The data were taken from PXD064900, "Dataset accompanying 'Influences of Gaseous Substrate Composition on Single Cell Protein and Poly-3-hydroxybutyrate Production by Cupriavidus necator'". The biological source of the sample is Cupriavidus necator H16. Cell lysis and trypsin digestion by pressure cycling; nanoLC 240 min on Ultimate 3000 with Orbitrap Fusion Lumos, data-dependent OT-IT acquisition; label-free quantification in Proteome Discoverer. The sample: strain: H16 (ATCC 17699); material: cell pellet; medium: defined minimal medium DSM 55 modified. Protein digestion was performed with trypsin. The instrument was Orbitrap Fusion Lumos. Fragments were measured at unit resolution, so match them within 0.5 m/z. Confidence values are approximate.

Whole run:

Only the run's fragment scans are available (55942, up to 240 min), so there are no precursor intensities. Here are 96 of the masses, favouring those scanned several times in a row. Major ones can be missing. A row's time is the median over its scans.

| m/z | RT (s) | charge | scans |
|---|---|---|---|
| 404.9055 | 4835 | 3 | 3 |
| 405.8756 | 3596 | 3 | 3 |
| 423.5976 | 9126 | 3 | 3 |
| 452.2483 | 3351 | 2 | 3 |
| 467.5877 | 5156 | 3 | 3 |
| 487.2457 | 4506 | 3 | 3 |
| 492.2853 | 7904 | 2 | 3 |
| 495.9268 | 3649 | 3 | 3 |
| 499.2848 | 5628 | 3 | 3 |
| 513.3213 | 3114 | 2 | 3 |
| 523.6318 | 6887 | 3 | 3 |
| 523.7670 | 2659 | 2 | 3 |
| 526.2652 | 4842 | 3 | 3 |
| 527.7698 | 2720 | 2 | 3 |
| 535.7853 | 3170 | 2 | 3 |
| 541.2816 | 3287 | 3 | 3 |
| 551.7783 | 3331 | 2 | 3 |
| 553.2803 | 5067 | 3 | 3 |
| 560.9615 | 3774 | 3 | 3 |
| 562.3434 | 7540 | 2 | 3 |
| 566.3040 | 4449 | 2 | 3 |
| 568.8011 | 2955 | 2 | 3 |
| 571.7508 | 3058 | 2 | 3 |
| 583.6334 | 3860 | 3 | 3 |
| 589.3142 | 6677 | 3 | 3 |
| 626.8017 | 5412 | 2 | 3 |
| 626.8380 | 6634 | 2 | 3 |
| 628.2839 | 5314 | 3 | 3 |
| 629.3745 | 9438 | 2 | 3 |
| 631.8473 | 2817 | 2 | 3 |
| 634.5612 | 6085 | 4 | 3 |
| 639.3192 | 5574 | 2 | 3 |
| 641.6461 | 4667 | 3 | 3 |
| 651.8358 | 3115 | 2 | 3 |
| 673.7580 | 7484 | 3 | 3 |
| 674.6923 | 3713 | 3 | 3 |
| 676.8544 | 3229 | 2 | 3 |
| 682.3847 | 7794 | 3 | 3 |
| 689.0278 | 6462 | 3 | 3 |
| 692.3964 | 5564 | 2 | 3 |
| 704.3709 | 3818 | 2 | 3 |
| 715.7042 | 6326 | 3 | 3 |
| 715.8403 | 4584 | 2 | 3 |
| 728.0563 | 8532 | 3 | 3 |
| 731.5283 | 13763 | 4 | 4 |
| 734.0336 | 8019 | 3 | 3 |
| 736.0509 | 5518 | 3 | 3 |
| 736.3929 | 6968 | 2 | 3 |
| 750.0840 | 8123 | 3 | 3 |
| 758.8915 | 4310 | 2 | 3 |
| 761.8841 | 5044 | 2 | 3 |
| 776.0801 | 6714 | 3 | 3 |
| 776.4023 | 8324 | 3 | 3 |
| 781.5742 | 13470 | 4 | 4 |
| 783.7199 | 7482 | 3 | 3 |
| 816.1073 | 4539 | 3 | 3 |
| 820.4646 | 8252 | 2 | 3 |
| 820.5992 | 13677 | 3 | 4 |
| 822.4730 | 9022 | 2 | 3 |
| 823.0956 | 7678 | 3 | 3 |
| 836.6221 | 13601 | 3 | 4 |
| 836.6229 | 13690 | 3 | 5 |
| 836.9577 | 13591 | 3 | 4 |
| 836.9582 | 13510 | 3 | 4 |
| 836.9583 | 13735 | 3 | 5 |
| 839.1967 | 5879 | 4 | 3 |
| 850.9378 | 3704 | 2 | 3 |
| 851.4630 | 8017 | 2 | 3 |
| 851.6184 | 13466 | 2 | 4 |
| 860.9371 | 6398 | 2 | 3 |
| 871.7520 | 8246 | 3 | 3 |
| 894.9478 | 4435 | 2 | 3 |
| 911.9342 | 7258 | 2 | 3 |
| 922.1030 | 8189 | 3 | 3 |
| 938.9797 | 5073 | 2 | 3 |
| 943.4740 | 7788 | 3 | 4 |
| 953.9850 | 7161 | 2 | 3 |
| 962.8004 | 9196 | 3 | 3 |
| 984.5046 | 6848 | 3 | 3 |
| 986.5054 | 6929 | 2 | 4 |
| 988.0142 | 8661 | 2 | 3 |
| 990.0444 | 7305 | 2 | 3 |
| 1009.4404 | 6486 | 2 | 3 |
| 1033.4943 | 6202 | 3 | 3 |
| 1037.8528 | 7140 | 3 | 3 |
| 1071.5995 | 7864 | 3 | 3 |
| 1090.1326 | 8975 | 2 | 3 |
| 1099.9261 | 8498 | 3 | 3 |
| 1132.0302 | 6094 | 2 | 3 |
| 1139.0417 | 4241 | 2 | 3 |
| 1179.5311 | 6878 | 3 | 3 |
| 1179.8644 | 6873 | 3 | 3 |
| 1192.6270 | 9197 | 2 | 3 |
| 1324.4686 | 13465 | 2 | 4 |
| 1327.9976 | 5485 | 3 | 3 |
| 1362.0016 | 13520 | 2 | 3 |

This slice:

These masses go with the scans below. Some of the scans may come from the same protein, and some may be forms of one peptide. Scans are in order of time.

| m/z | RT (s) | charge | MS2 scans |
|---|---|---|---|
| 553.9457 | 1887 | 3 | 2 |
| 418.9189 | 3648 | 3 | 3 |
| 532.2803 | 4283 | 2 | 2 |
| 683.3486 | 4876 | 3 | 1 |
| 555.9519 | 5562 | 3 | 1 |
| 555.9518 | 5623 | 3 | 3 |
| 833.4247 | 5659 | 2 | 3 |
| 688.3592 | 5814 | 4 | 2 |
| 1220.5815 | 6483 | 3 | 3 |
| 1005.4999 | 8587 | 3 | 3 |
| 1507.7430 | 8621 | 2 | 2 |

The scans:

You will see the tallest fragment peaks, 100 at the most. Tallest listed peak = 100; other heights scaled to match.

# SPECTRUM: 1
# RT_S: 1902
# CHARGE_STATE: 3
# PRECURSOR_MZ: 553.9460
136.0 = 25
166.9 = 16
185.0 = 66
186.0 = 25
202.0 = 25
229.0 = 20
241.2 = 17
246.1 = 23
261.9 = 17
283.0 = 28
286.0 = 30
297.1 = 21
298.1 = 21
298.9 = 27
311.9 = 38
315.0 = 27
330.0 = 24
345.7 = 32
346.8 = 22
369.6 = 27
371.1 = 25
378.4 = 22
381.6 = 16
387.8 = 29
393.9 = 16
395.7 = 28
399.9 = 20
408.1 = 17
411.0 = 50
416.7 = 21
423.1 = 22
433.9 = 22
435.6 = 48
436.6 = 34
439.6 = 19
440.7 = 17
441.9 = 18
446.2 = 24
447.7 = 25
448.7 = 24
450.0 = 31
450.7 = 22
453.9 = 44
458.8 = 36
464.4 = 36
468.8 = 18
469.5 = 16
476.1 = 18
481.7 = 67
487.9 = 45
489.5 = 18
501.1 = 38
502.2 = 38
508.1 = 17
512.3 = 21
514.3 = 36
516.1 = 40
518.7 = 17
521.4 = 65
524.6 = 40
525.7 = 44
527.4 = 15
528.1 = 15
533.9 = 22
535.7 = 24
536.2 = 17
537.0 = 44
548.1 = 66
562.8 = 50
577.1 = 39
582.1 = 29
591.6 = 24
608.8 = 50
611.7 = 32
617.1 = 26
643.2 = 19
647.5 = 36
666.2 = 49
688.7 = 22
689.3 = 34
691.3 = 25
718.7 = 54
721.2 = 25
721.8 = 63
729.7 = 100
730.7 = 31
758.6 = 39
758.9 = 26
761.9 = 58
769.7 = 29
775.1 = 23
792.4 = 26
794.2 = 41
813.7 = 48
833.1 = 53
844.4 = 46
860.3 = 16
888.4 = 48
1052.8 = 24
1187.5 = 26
ID: SNQNTNINQRPM[Oxidation]VK
Match probability: 0.65
From: DNA-directed RNA polymerase subunit beta (rpoB, Q0K606), if the peptide is right
Matched peaks:
y12++ 729.7
p-H2O+++ 548.1
y10++ 608.8
y11++ 666.2
y7+ 888.4
y8++ 501.1
y6++ 387.8
b2+ 202.0
b3+ 330.0
y2+ 246.1
y7+++ 297.1
b9++ 508.1

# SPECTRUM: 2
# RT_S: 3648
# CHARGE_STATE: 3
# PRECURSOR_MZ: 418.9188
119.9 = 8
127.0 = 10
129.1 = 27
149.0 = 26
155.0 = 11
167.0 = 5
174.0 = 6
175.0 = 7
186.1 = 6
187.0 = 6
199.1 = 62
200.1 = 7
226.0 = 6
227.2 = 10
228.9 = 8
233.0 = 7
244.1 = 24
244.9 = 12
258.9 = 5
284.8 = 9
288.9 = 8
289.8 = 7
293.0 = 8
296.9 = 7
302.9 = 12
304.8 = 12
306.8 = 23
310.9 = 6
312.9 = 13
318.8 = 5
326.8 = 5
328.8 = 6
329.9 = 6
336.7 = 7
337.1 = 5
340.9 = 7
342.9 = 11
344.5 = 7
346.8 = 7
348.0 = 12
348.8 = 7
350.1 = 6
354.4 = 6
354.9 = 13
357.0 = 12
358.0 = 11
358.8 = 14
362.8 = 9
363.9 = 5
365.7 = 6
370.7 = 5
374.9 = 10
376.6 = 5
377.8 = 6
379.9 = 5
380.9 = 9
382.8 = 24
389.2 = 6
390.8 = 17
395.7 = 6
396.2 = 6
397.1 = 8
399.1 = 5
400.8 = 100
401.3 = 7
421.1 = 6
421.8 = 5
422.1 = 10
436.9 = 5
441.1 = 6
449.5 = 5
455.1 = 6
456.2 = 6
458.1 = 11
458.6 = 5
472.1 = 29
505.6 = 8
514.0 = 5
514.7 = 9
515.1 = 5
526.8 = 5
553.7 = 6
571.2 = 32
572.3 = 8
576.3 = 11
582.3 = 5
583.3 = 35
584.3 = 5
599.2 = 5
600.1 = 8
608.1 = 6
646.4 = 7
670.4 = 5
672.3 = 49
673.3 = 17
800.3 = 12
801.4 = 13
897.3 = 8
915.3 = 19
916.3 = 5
ID: LLIDKTVNGGPK
Match probability: 0.99
From: DNA-directed RNA polymerase subunit beta (rpoB, Q0K606)
Matched peaks:
y8++ 400.8
a2+ 199.1
y7+ 672.3
b5+ 583.3
y6+ or y11++ 571.2
y5+ 472.1
y1-H2O+ 129.1
y2+ 244.1
y9+ 915.3
y7+ isotope 673.3
y8+ 800.3
y9++ 458.1
b6++ 342.9
b2+ 227.2
y10++ 514.7
y2-H2O+ 226.0
b5+ isotope 584.3
y9+ isotope 916.3

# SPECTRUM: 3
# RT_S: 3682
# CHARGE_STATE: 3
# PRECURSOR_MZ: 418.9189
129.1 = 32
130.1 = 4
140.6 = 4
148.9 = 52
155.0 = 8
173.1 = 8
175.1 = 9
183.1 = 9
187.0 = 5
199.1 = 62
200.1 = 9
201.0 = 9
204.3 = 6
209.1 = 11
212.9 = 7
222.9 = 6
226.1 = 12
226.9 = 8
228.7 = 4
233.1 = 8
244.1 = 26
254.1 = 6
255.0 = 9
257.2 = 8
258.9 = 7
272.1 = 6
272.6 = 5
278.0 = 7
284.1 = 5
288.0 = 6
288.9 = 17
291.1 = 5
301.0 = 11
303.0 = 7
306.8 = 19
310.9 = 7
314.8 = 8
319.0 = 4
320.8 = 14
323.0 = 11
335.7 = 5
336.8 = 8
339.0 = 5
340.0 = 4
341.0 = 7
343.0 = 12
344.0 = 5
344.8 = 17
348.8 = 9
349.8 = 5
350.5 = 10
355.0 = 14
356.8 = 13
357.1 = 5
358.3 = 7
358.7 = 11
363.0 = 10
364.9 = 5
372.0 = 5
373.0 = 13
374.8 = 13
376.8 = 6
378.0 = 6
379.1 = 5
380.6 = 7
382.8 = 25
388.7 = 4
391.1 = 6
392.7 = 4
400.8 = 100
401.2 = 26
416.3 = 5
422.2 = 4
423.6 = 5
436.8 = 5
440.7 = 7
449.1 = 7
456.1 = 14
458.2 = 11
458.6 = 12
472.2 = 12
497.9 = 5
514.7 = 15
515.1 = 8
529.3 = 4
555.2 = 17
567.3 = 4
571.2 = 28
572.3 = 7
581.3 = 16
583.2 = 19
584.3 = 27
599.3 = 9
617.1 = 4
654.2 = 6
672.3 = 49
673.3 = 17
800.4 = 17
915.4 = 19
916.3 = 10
Same precursor as scan 2. Shared peaks include scan 2's y2+, y5+, y7+, y8+, y8++, y9+, y9++ and y10++.
ID: LLIDKTVNGGPK
Match probability: 0.99
From: DNA-directed RNA polymerase subunit beta (rpoB, Q0K606)
Matched peaks:
y8++ 400.8
a2+ 199.1
y7+ 672.3
y1-H2O+ 129.1
y6+ or y11++ 571.2
y2+ 244.1
y9+ 915.4
y7+ isotope 673.3
y8+ 800.4
y10++ 514.7
y2-H2O+ 226.1
y5+ 472.2
b6++ 343.0
y9++ 458.2
b2-H2O+ 209.1
y3+ 301.0
y9+ isotope 916.3
y3-NH3+ 284.1

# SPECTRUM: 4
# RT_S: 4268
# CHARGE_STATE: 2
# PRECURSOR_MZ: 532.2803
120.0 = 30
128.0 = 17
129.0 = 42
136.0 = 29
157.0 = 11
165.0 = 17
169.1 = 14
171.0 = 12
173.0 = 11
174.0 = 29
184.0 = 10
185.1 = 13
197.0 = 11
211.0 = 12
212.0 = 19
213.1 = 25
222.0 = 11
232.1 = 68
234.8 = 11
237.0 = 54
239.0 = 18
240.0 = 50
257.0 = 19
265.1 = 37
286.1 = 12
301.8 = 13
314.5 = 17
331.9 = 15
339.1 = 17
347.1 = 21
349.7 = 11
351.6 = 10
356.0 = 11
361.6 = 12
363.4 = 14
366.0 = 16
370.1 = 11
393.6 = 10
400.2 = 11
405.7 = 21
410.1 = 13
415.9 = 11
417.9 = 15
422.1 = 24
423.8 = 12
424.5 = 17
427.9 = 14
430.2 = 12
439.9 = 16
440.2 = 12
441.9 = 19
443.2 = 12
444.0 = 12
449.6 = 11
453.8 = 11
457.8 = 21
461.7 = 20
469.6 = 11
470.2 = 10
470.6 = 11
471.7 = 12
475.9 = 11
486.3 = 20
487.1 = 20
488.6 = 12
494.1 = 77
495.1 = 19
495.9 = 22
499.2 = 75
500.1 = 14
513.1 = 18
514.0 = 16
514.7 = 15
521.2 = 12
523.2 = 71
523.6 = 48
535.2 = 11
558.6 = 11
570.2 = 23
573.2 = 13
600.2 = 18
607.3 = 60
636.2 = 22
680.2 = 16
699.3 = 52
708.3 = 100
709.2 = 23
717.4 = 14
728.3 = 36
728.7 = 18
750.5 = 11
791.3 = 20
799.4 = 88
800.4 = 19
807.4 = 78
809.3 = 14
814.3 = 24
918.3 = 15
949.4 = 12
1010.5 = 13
ID: QQVTLFDGR
Match probability: 0.99
From: DNA-directed RNA polymerase subunit beta (rpoB, Q0K606)
Matched peaks:
y6+ 708.3
y7+ 807.4
y4+ 494.1
p-H2O++ 523.2
y2+ 232.1
y5+ 607.3
b6-H2O+ 699.3
b2-NH3+ 240.0
immonium F 120.0
y6+ isotope 709.2
b5+ 570.2
y3+ 347.1
b2+ 257.0
y4+ isotope 495.1
b3-NH3+ 339.1
b6+ 717.4

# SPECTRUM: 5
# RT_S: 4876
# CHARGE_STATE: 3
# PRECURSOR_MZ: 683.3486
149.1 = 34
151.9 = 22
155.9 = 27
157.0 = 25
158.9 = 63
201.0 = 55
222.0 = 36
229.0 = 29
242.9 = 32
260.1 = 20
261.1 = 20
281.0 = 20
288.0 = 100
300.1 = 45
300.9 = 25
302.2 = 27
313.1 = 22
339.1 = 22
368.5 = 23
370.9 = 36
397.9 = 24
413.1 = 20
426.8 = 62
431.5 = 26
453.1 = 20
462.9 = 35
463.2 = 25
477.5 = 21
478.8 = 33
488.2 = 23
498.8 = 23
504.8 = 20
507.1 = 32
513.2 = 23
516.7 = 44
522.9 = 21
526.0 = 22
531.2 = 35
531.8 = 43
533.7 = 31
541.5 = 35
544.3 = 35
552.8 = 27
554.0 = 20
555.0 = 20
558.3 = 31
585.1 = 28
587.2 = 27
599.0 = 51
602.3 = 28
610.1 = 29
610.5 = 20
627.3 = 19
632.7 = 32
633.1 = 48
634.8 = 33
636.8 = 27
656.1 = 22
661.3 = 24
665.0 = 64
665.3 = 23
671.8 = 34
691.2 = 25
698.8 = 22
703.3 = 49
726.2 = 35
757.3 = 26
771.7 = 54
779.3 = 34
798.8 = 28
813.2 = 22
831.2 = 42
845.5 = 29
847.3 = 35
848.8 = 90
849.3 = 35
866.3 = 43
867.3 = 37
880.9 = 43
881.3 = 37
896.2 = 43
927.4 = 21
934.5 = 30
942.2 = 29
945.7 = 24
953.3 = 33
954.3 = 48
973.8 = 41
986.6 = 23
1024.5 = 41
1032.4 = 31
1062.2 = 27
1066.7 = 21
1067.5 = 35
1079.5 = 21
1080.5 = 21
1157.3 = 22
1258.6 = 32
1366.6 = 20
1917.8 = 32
ID: TGEAFERPVTLGVM[Oxidation]HM[Oxidation]LK
Match probability: 0.99
From: DNA-directed RNA polymerase subunit beta (rpoB, Q0K606)
Matched peaks:
b3+ 288.0
b2+ 158.9
y13++ 771.7
y15++ 880.9
y9++ 531.8
y17++ 973.8
y4+ 544.3
y7+ 847.3
b17+++ 634.8
b12+ 1258.6
y14++ 845.5
y5+ 691.2
y16++ 945.7
b5-H2O+ 488.2
y2+ or a3+ 260.1

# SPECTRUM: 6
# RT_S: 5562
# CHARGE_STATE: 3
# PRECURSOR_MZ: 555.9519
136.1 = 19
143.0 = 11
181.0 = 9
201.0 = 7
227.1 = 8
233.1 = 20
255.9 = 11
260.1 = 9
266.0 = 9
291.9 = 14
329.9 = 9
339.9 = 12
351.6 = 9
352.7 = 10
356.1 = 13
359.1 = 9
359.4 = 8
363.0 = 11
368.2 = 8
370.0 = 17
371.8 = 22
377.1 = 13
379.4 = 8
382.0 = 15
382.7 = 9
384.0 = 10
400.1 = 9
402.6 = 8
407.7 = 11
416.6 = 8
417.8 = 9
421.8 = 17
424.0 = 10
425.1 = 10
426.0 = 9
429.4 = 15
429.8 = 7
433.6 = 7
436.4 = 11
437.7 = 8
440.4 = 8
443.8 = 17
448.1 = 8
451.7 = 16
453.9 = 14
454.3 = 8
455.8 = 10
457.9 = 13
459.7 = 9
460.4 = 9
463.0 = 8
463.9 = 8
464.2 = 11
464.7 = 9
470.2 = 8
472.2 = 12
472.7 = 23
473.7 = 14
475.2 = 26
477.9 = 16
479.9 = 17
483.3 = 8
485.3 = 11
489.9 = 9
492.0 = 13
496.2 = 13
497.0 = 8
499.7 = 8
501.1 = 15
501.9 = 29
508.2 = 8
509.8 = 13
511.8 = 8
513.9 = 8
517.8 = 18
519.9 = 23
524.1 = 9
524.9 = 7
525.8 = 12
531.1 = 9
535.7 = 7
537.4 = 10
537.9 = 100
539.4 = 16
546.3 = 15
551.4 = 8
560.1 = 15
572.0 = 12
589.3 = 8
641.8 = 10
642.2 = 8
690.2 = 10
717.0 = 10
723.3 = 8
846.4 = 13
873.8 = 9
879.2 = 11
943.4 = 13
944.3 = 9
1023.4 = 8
ID: M[Oxidation]LDLAYPEEIAKEK
Match probability: 0.85
From: DNA-directed RNA polymerase subunit beta (rpoB, Q0K606)
Matched peaks:
y4+ or b8++ 475.2
a2+ 233.1
immonium Y 136.1
y8+ 943.4
y7+ 846.4
y7++ 424.0
y8+ isotope 944.3
b6+ 723.3
y6++ 359.4
y10++ 589.3

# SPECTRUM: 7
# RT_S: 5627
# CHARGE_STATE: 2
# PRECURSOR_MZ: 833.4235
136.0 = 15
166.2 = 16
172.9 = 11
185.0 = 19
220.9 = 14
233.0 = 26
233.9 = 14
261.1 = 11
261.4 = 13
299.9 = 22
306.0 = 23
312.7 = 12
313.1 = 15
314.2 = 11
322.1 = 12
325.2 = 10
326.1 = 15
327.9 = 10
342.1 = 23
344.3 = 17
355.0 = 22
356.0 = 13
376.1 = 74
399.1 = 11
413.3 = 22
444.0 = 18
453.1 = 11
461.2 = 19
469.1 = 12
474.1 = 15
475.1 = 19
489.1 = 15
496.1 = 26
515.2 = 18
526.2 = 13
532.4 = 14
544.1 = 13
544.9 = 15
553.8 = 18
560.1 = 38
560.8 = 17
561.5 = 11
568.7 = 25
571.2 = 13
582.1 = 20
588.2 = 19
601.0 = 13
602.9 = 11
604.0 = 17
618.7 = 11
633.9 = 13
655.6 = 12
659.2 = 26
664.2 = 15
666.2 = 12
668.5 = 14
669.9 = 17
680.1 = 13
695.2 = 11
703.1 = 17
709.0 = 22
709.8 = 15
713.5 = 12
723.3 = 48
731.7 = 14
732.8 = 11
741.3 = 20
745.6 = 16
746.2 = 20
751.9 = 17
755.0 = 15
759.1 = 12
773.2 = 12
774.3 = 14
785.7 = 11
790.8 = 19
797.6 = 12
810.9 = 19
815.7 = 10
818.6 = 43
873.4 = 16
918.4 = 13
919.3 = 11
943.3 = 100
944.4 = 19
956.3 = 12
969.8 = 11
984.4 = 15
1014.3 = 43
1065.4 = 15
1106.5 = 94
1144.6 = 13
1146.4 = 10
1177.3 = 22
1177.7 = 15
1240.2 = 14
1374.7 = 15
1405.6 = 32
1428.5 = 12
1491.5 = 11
ID: M[Oxidation]LDLAYPEEIAKEK
Match probability: 0.99
From: DNA-directed RNA polymerase subunit beta (rpoB, Q0K606)
Matched peaks:
y8+ 943.3
y9+ 1106.5
b3+ 376.1
b6+ 723.3
b5+ 560.1
y12+ 1405.6
a2+ 233.0
y8+ isotope 944.4
a4+ 461.2
y5+ 588.2
y4+ 475.1
y9++ 553.8
immonium Y 136.0
b4+ 489.1
y5-NH3+ 571.2
b2+ 261.1

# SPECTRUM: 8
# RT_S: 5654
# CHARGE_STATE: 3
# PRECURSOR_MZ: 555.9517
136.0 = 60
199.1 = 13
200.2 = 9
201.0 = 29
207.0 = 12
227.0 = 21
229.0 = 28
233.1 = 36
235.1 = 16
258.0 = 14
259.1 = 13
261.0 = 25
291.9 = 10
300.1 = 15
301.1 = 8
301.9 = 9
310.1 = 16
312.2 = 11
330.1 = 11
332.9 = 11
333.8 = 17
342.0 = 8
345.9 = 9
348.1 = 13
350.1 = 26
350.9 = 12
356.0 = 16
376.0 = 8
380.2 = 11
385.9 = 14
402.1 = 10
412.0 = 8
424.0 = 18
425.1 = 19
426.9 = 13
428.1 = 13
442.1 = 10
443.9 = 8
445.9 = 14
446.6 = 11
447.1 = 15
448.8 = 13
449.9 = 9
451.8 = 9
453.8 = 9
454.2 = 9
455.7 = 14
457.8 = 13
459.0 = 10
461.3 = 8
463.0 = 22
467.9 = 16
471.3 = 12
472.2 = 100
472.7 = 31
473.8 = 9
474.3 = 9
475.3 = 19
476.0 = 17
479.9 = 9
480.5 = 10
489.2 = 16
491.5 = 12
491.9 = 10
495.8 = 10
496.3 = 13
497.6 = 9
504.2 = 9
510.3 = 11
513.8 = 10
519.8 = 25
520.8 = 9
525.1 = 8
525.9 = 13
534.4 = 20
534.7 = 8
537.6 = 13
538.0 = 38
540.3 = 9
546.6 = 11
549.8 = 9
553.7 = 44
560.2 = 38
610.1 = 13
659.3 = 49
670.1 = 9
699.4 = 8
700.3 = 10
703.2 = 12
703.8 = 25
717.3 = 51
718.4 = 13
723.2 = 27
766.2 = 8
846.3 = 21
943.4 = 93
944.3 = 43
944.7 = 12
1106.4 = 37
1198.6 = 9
Same precursor as scan 6, but 2 min later. The peaks in common include that scan's b6+, y7+ and y8+.
ID: M[Oxidation]LDLAYPEEIAKEK
Match probability: 0.99
From: DNA-directed RNA polymerase subunit beta (rpoB, Q0K606)
Matched peaks:
y8++ 472.2
y8+ 943.4
immonium Y 136.0
y6+ 717.3
y9++ 553.7
y8+ isotope 944.3
b5+ 560.2
y9+ 1106.4
a2+ 233.1
b6+ 723.2
b2+ 261.0
y7+ 846.3
y4+ or b8++ 475.3
b4+ 489.2
a3+ 348.1
y6+ isotope 718.4
y6-NH3+ 700.3
b3+ 376.0

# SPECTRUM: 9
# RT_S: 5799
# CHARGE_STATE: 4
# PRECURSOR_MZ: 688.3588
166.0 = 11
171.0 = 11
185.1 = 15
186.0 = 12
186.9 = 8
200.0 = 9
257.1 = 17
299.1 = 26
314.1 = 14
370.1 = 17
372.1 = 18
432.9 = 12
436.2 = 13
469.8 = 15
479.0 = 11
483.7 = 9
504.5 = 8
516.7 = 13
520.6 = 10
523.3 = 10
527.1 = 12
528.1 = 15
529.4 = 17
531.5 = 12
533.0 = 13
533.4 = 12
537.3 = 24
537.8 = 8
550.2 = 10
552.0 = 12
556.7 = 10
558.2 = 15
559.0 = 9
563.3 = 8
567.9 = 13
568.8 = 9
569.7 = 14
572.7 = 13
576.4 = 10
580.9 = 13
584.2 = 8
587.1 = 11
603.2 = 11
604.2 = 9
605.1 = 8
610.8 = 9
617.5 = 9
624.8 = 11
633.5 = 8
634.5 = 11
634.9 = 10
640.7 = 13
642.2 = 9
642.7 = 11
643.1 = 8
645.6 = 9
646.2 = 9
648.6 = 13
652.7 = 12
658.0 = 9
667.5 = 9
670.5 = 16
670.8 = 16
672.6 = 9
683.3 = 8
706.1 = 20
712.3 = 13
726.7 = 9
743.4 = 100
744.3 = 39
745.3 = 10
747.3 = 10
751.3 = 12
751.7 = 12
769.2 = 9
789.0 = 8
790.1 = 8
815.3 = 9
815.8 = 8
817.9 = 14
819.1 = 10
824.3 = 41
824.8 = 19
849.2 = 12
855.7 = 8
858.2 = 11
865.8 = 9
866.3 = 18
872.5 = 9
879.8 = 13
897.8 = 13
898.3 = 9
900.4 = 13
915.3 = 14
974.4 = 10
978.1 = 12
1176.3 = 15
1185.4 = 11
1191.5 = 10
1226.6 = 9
ID: LGQAETENLM[Oxidation]PHDLINSKPISSAIR
Match probability: 0.99
From: DNA-directed RNA polymerase subunit beta (rpoB, Q0K606)
Matched peaks:
y7+ 743.4
y15++ 824.3
y7+ isotope 744.3
b3+ 299.1
b4+ 370.1
y16++ 897.8
y11+ 1185.4
b2+ 171.0
b13++ 726.7
y22++ 1226.6
y6+ 646.2
y11-H2O++ 584.2

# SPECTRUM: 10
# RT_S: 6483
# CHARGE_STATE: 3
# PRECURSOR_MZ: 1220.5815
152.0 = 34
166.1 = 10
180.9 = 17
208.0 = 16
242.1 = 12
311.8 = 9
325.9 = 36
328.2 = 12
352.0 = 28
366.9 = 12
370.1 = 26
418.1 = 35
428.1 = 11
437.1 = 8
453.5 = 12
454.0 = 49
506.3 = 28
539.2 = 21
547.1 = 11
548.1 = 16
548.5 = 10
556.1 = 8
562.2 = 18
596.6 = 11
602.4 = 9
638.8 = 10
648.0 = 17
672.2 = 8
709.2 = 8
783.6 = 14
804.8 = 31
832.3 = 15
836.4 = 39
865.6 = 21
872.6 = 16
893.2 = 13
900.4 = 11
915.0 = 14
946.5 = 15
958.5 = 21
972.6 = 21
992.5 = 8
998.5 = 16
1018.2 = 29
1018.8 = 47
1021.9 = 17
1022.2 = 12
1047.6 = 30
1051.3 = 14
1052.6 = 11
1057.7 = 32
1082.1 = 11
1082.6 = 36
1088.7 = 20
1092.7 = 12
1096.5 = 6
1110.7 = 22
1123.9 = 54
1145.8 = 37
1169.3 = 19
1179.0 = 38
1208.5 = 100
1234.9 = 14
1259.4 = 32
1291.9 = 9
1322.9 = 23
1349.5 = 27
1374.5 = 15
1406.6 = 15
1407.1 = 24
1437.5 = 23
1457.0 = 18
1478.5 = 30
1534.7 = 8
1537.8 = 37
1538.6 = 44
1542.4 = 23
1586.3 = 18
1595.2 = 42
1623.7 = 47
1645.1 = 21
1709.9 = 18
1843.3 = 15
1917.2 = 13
ID: QIQTLYTNDLDQGPYM[Oxidation]SQTLRVDETADQ[Deamidated]TAAR
Match probability: 0.15
Other contenders: QIQTLYTN[Deamidated]DLDQGPYM[Oxidation]SQTLRVDETADQTAAR (0.10); QIQTLYTNDLDQGPYM[Oxidation]SQTLRVDETADQTAAR with an M+1 precursor (0.10)
Either deamidation, or the instrument picked a heavier isotope.
From: DNA-directed RNA polymerase subunit beta (rpoB, Q0K606), if the peptide is right
Matched peaks under the best match:
y27++ 1538.6
y28++ 1595.2
y4+ 418.1
b23++ or y24++ 1349.5
b3+ 370.1
y25++ 1407.1
y21-H2O++ 1169.3
y28-H2O++ 1586.3
y26++ 1457.0
y30++ 1709.9
y17-H2O++ or y9-NH3+ 946.5
b2+ 242.1
y5+ 547.1
y24+++ 900.4
b22++ or y23++ 1291.9
a5+ 556.1

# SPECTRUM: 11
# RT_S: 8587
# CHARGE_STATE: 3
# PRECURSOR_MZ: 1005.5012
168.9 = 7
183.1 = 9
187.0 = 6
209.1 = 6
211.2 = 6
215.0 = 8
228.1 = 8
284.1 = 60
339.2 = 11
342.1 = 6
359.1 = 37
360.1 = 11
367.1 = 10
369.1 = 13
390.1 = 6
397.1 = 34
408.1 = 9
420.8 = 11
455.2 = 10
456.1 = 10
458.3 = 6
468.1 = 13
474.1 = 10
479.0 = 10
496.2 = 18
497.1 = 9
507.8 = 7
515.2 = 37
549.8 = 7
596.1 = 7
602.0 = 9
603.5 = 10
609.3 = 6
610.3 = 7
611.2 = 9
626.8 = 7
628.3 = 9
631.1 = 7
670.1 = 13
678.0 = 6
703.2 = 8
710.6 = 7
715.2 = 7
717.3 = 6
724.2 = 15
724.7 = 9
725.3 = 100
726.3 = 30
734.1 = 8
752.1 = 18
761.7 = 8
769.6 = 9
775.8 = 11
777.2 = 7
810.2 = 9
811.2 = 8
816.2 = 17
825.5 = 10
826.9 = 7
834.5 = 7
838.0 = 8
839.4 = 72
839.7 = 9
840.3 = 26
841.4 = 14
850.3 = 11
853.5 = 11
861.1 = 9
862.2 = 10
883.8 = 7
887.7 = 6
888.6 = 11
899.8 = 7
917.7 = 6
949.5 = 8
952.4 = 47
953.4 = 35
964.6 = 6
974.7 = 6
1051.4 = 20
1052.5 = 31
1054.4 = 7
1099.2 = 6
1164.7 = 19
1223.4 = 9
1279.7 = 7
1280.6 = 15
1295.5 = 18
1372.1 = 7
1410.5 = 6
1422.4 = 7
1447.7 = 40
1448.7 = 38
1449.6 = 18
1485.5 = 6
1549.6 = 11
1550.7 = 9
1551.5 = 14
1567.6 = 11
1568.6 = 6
ID: ITPIEDM[Oxidation]PYM[Oxidation]ADGTPADIVLNPLGVPSR
Match probability: 0.99
From: DNA-directed RNA polymerase subunit beta (rpoB, Q0K606)
Matched peaks:
y7+ 725.3
y8+ 839.4
a3+ 284.1
y9+ 952.4
y14+ 1447.7
y14+ isotope 1448.7
y3+ 359.1
y5+ 515.2
y9+ isotope 953.4
y7+ isotope 726.3
y11+ 1164.7
y24++ 1295.5
b7+ 816.2
y14++ 724.2
b14+ 1567.6
y3+ isotope 360.1
b10+ 1223.4
y6-NH3+ 611.2
y17++ 861.1
y6+ 628.3
b2+ 215.0
y6-H2O+ 610.3
y12+ 1279.7
b14+ isotope 1568.6
y3-NH3+ 342.1
a2+ 187.0
y4+ 458.3

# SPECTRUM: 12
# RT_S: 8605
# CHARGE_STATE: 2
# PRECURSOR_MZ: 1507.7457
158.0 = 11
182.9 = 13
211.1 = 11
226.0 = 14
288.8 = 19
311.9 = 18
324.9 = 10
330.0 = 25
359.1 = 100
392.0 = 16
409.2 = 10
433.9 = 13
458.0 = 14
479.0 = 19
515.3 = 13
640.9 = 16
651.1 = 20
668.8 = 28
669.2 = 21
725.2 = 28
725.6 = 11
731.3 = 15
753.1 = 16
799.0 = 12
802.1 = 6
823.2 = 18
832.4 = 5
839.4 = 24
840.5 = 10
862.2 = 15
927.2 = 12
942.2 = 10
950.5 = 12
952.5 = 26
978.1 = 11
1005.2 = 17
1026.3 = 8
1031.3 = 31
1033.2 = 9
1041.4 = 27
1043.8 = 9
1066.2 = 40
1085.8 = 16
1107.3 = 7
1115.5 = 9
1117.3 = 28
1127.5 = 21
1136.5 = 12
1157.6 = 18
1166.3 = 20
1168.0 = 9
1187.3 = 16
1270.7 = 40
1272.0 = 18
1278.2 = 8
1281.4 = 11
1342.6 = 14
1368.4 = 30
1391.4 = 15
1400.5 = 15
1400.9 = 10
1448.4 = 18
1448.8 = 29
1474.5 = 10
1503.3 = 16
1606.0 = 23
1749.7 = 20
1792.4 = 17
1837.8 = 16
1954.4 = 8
The same neutral mass as scan 11, at another charge and at about the same time. Recurring here: scan 11's y3+, y4+, y5+, y7+, y8+ and y9+.
ID: ITPIEDM[Oxidation]PYM[Oxidation]ADGTPADIVLNPLGVPSR
Match probability: 0.90
From: DNA-directed RNA polymerase subunit beta (rpoB, Q0K606)
Matched peaks:
y3+ 359.1
y7+ 725.2
y9+ 952.5
y8+ 839.4
y16+ 1606.0
b6+ 669.2
b6-H2O+ 651.1
b3+ 311.9
b13-H2O+ 1448.4
y26++ 1400.5
b12-H2O+ 1391.4
y4+ 458.0
y5+ 515.3
y1-NH3+ 158.0
y8+ isotope 840.5

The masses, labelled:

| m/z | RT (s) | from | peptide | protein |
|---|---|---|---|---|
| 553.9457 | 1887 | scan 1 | SNQNTNINQRPM[Oxidation]VK (uncertain) | rpoB, if the peptide is right |
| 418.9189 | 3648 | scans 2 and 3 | LLIDKTVNGGPK | rpoB |
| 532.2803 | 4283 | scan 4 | QQVTLFDGR | rpoB |
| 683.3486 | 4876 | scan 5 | TGEAFERPVTLGVM[Oxidation]HM[Oxidation]LK | rpoB |
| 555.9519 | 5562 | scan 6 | M[Oxidation]LDLAYPEEIAKEK | rpoB |
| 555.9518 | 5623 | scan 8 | M[Oxidation]LDLAYPEEIAKEK | rpoB |
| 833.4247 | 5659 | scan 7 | M[Oxidation]LDLAYPEEIAKEK | rpoB |
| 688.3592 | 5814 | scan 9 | LGQAETENLM[Oxidation]PHDLINSKPISSAIR | rpoB |
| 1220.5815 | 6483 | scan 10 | QIQTLYTNDLDQGPYM[Oxidation]SQTLRVDETADQ[Deamidated]TAAR (only a guess) | rpoB, if the peptide is right |
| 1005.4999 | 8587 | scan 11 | ITPIEDM[Oxidation]PYM[Oxidation]ADGTPADIVLNPLGVPSR | rpoB |
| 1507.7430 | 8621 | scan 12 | ITPIEDM[Oxidation]PYM[Oxidation]ADGTPADIVLNPLGVPSR | rpoB |

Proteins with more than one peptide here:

- Scans 2, 3, 4, 5, 6, 7, 8, 9, 11 and 12: 6 peptides of DNA-directed RNA polymerase subunit beta (rpoB, Q0K606). These scans cover residues 483-507, 984-995, 1098-1125, 1214-1227 and 1234-1260 of its 1368 residues. Scans 1 and 10 may belong here too.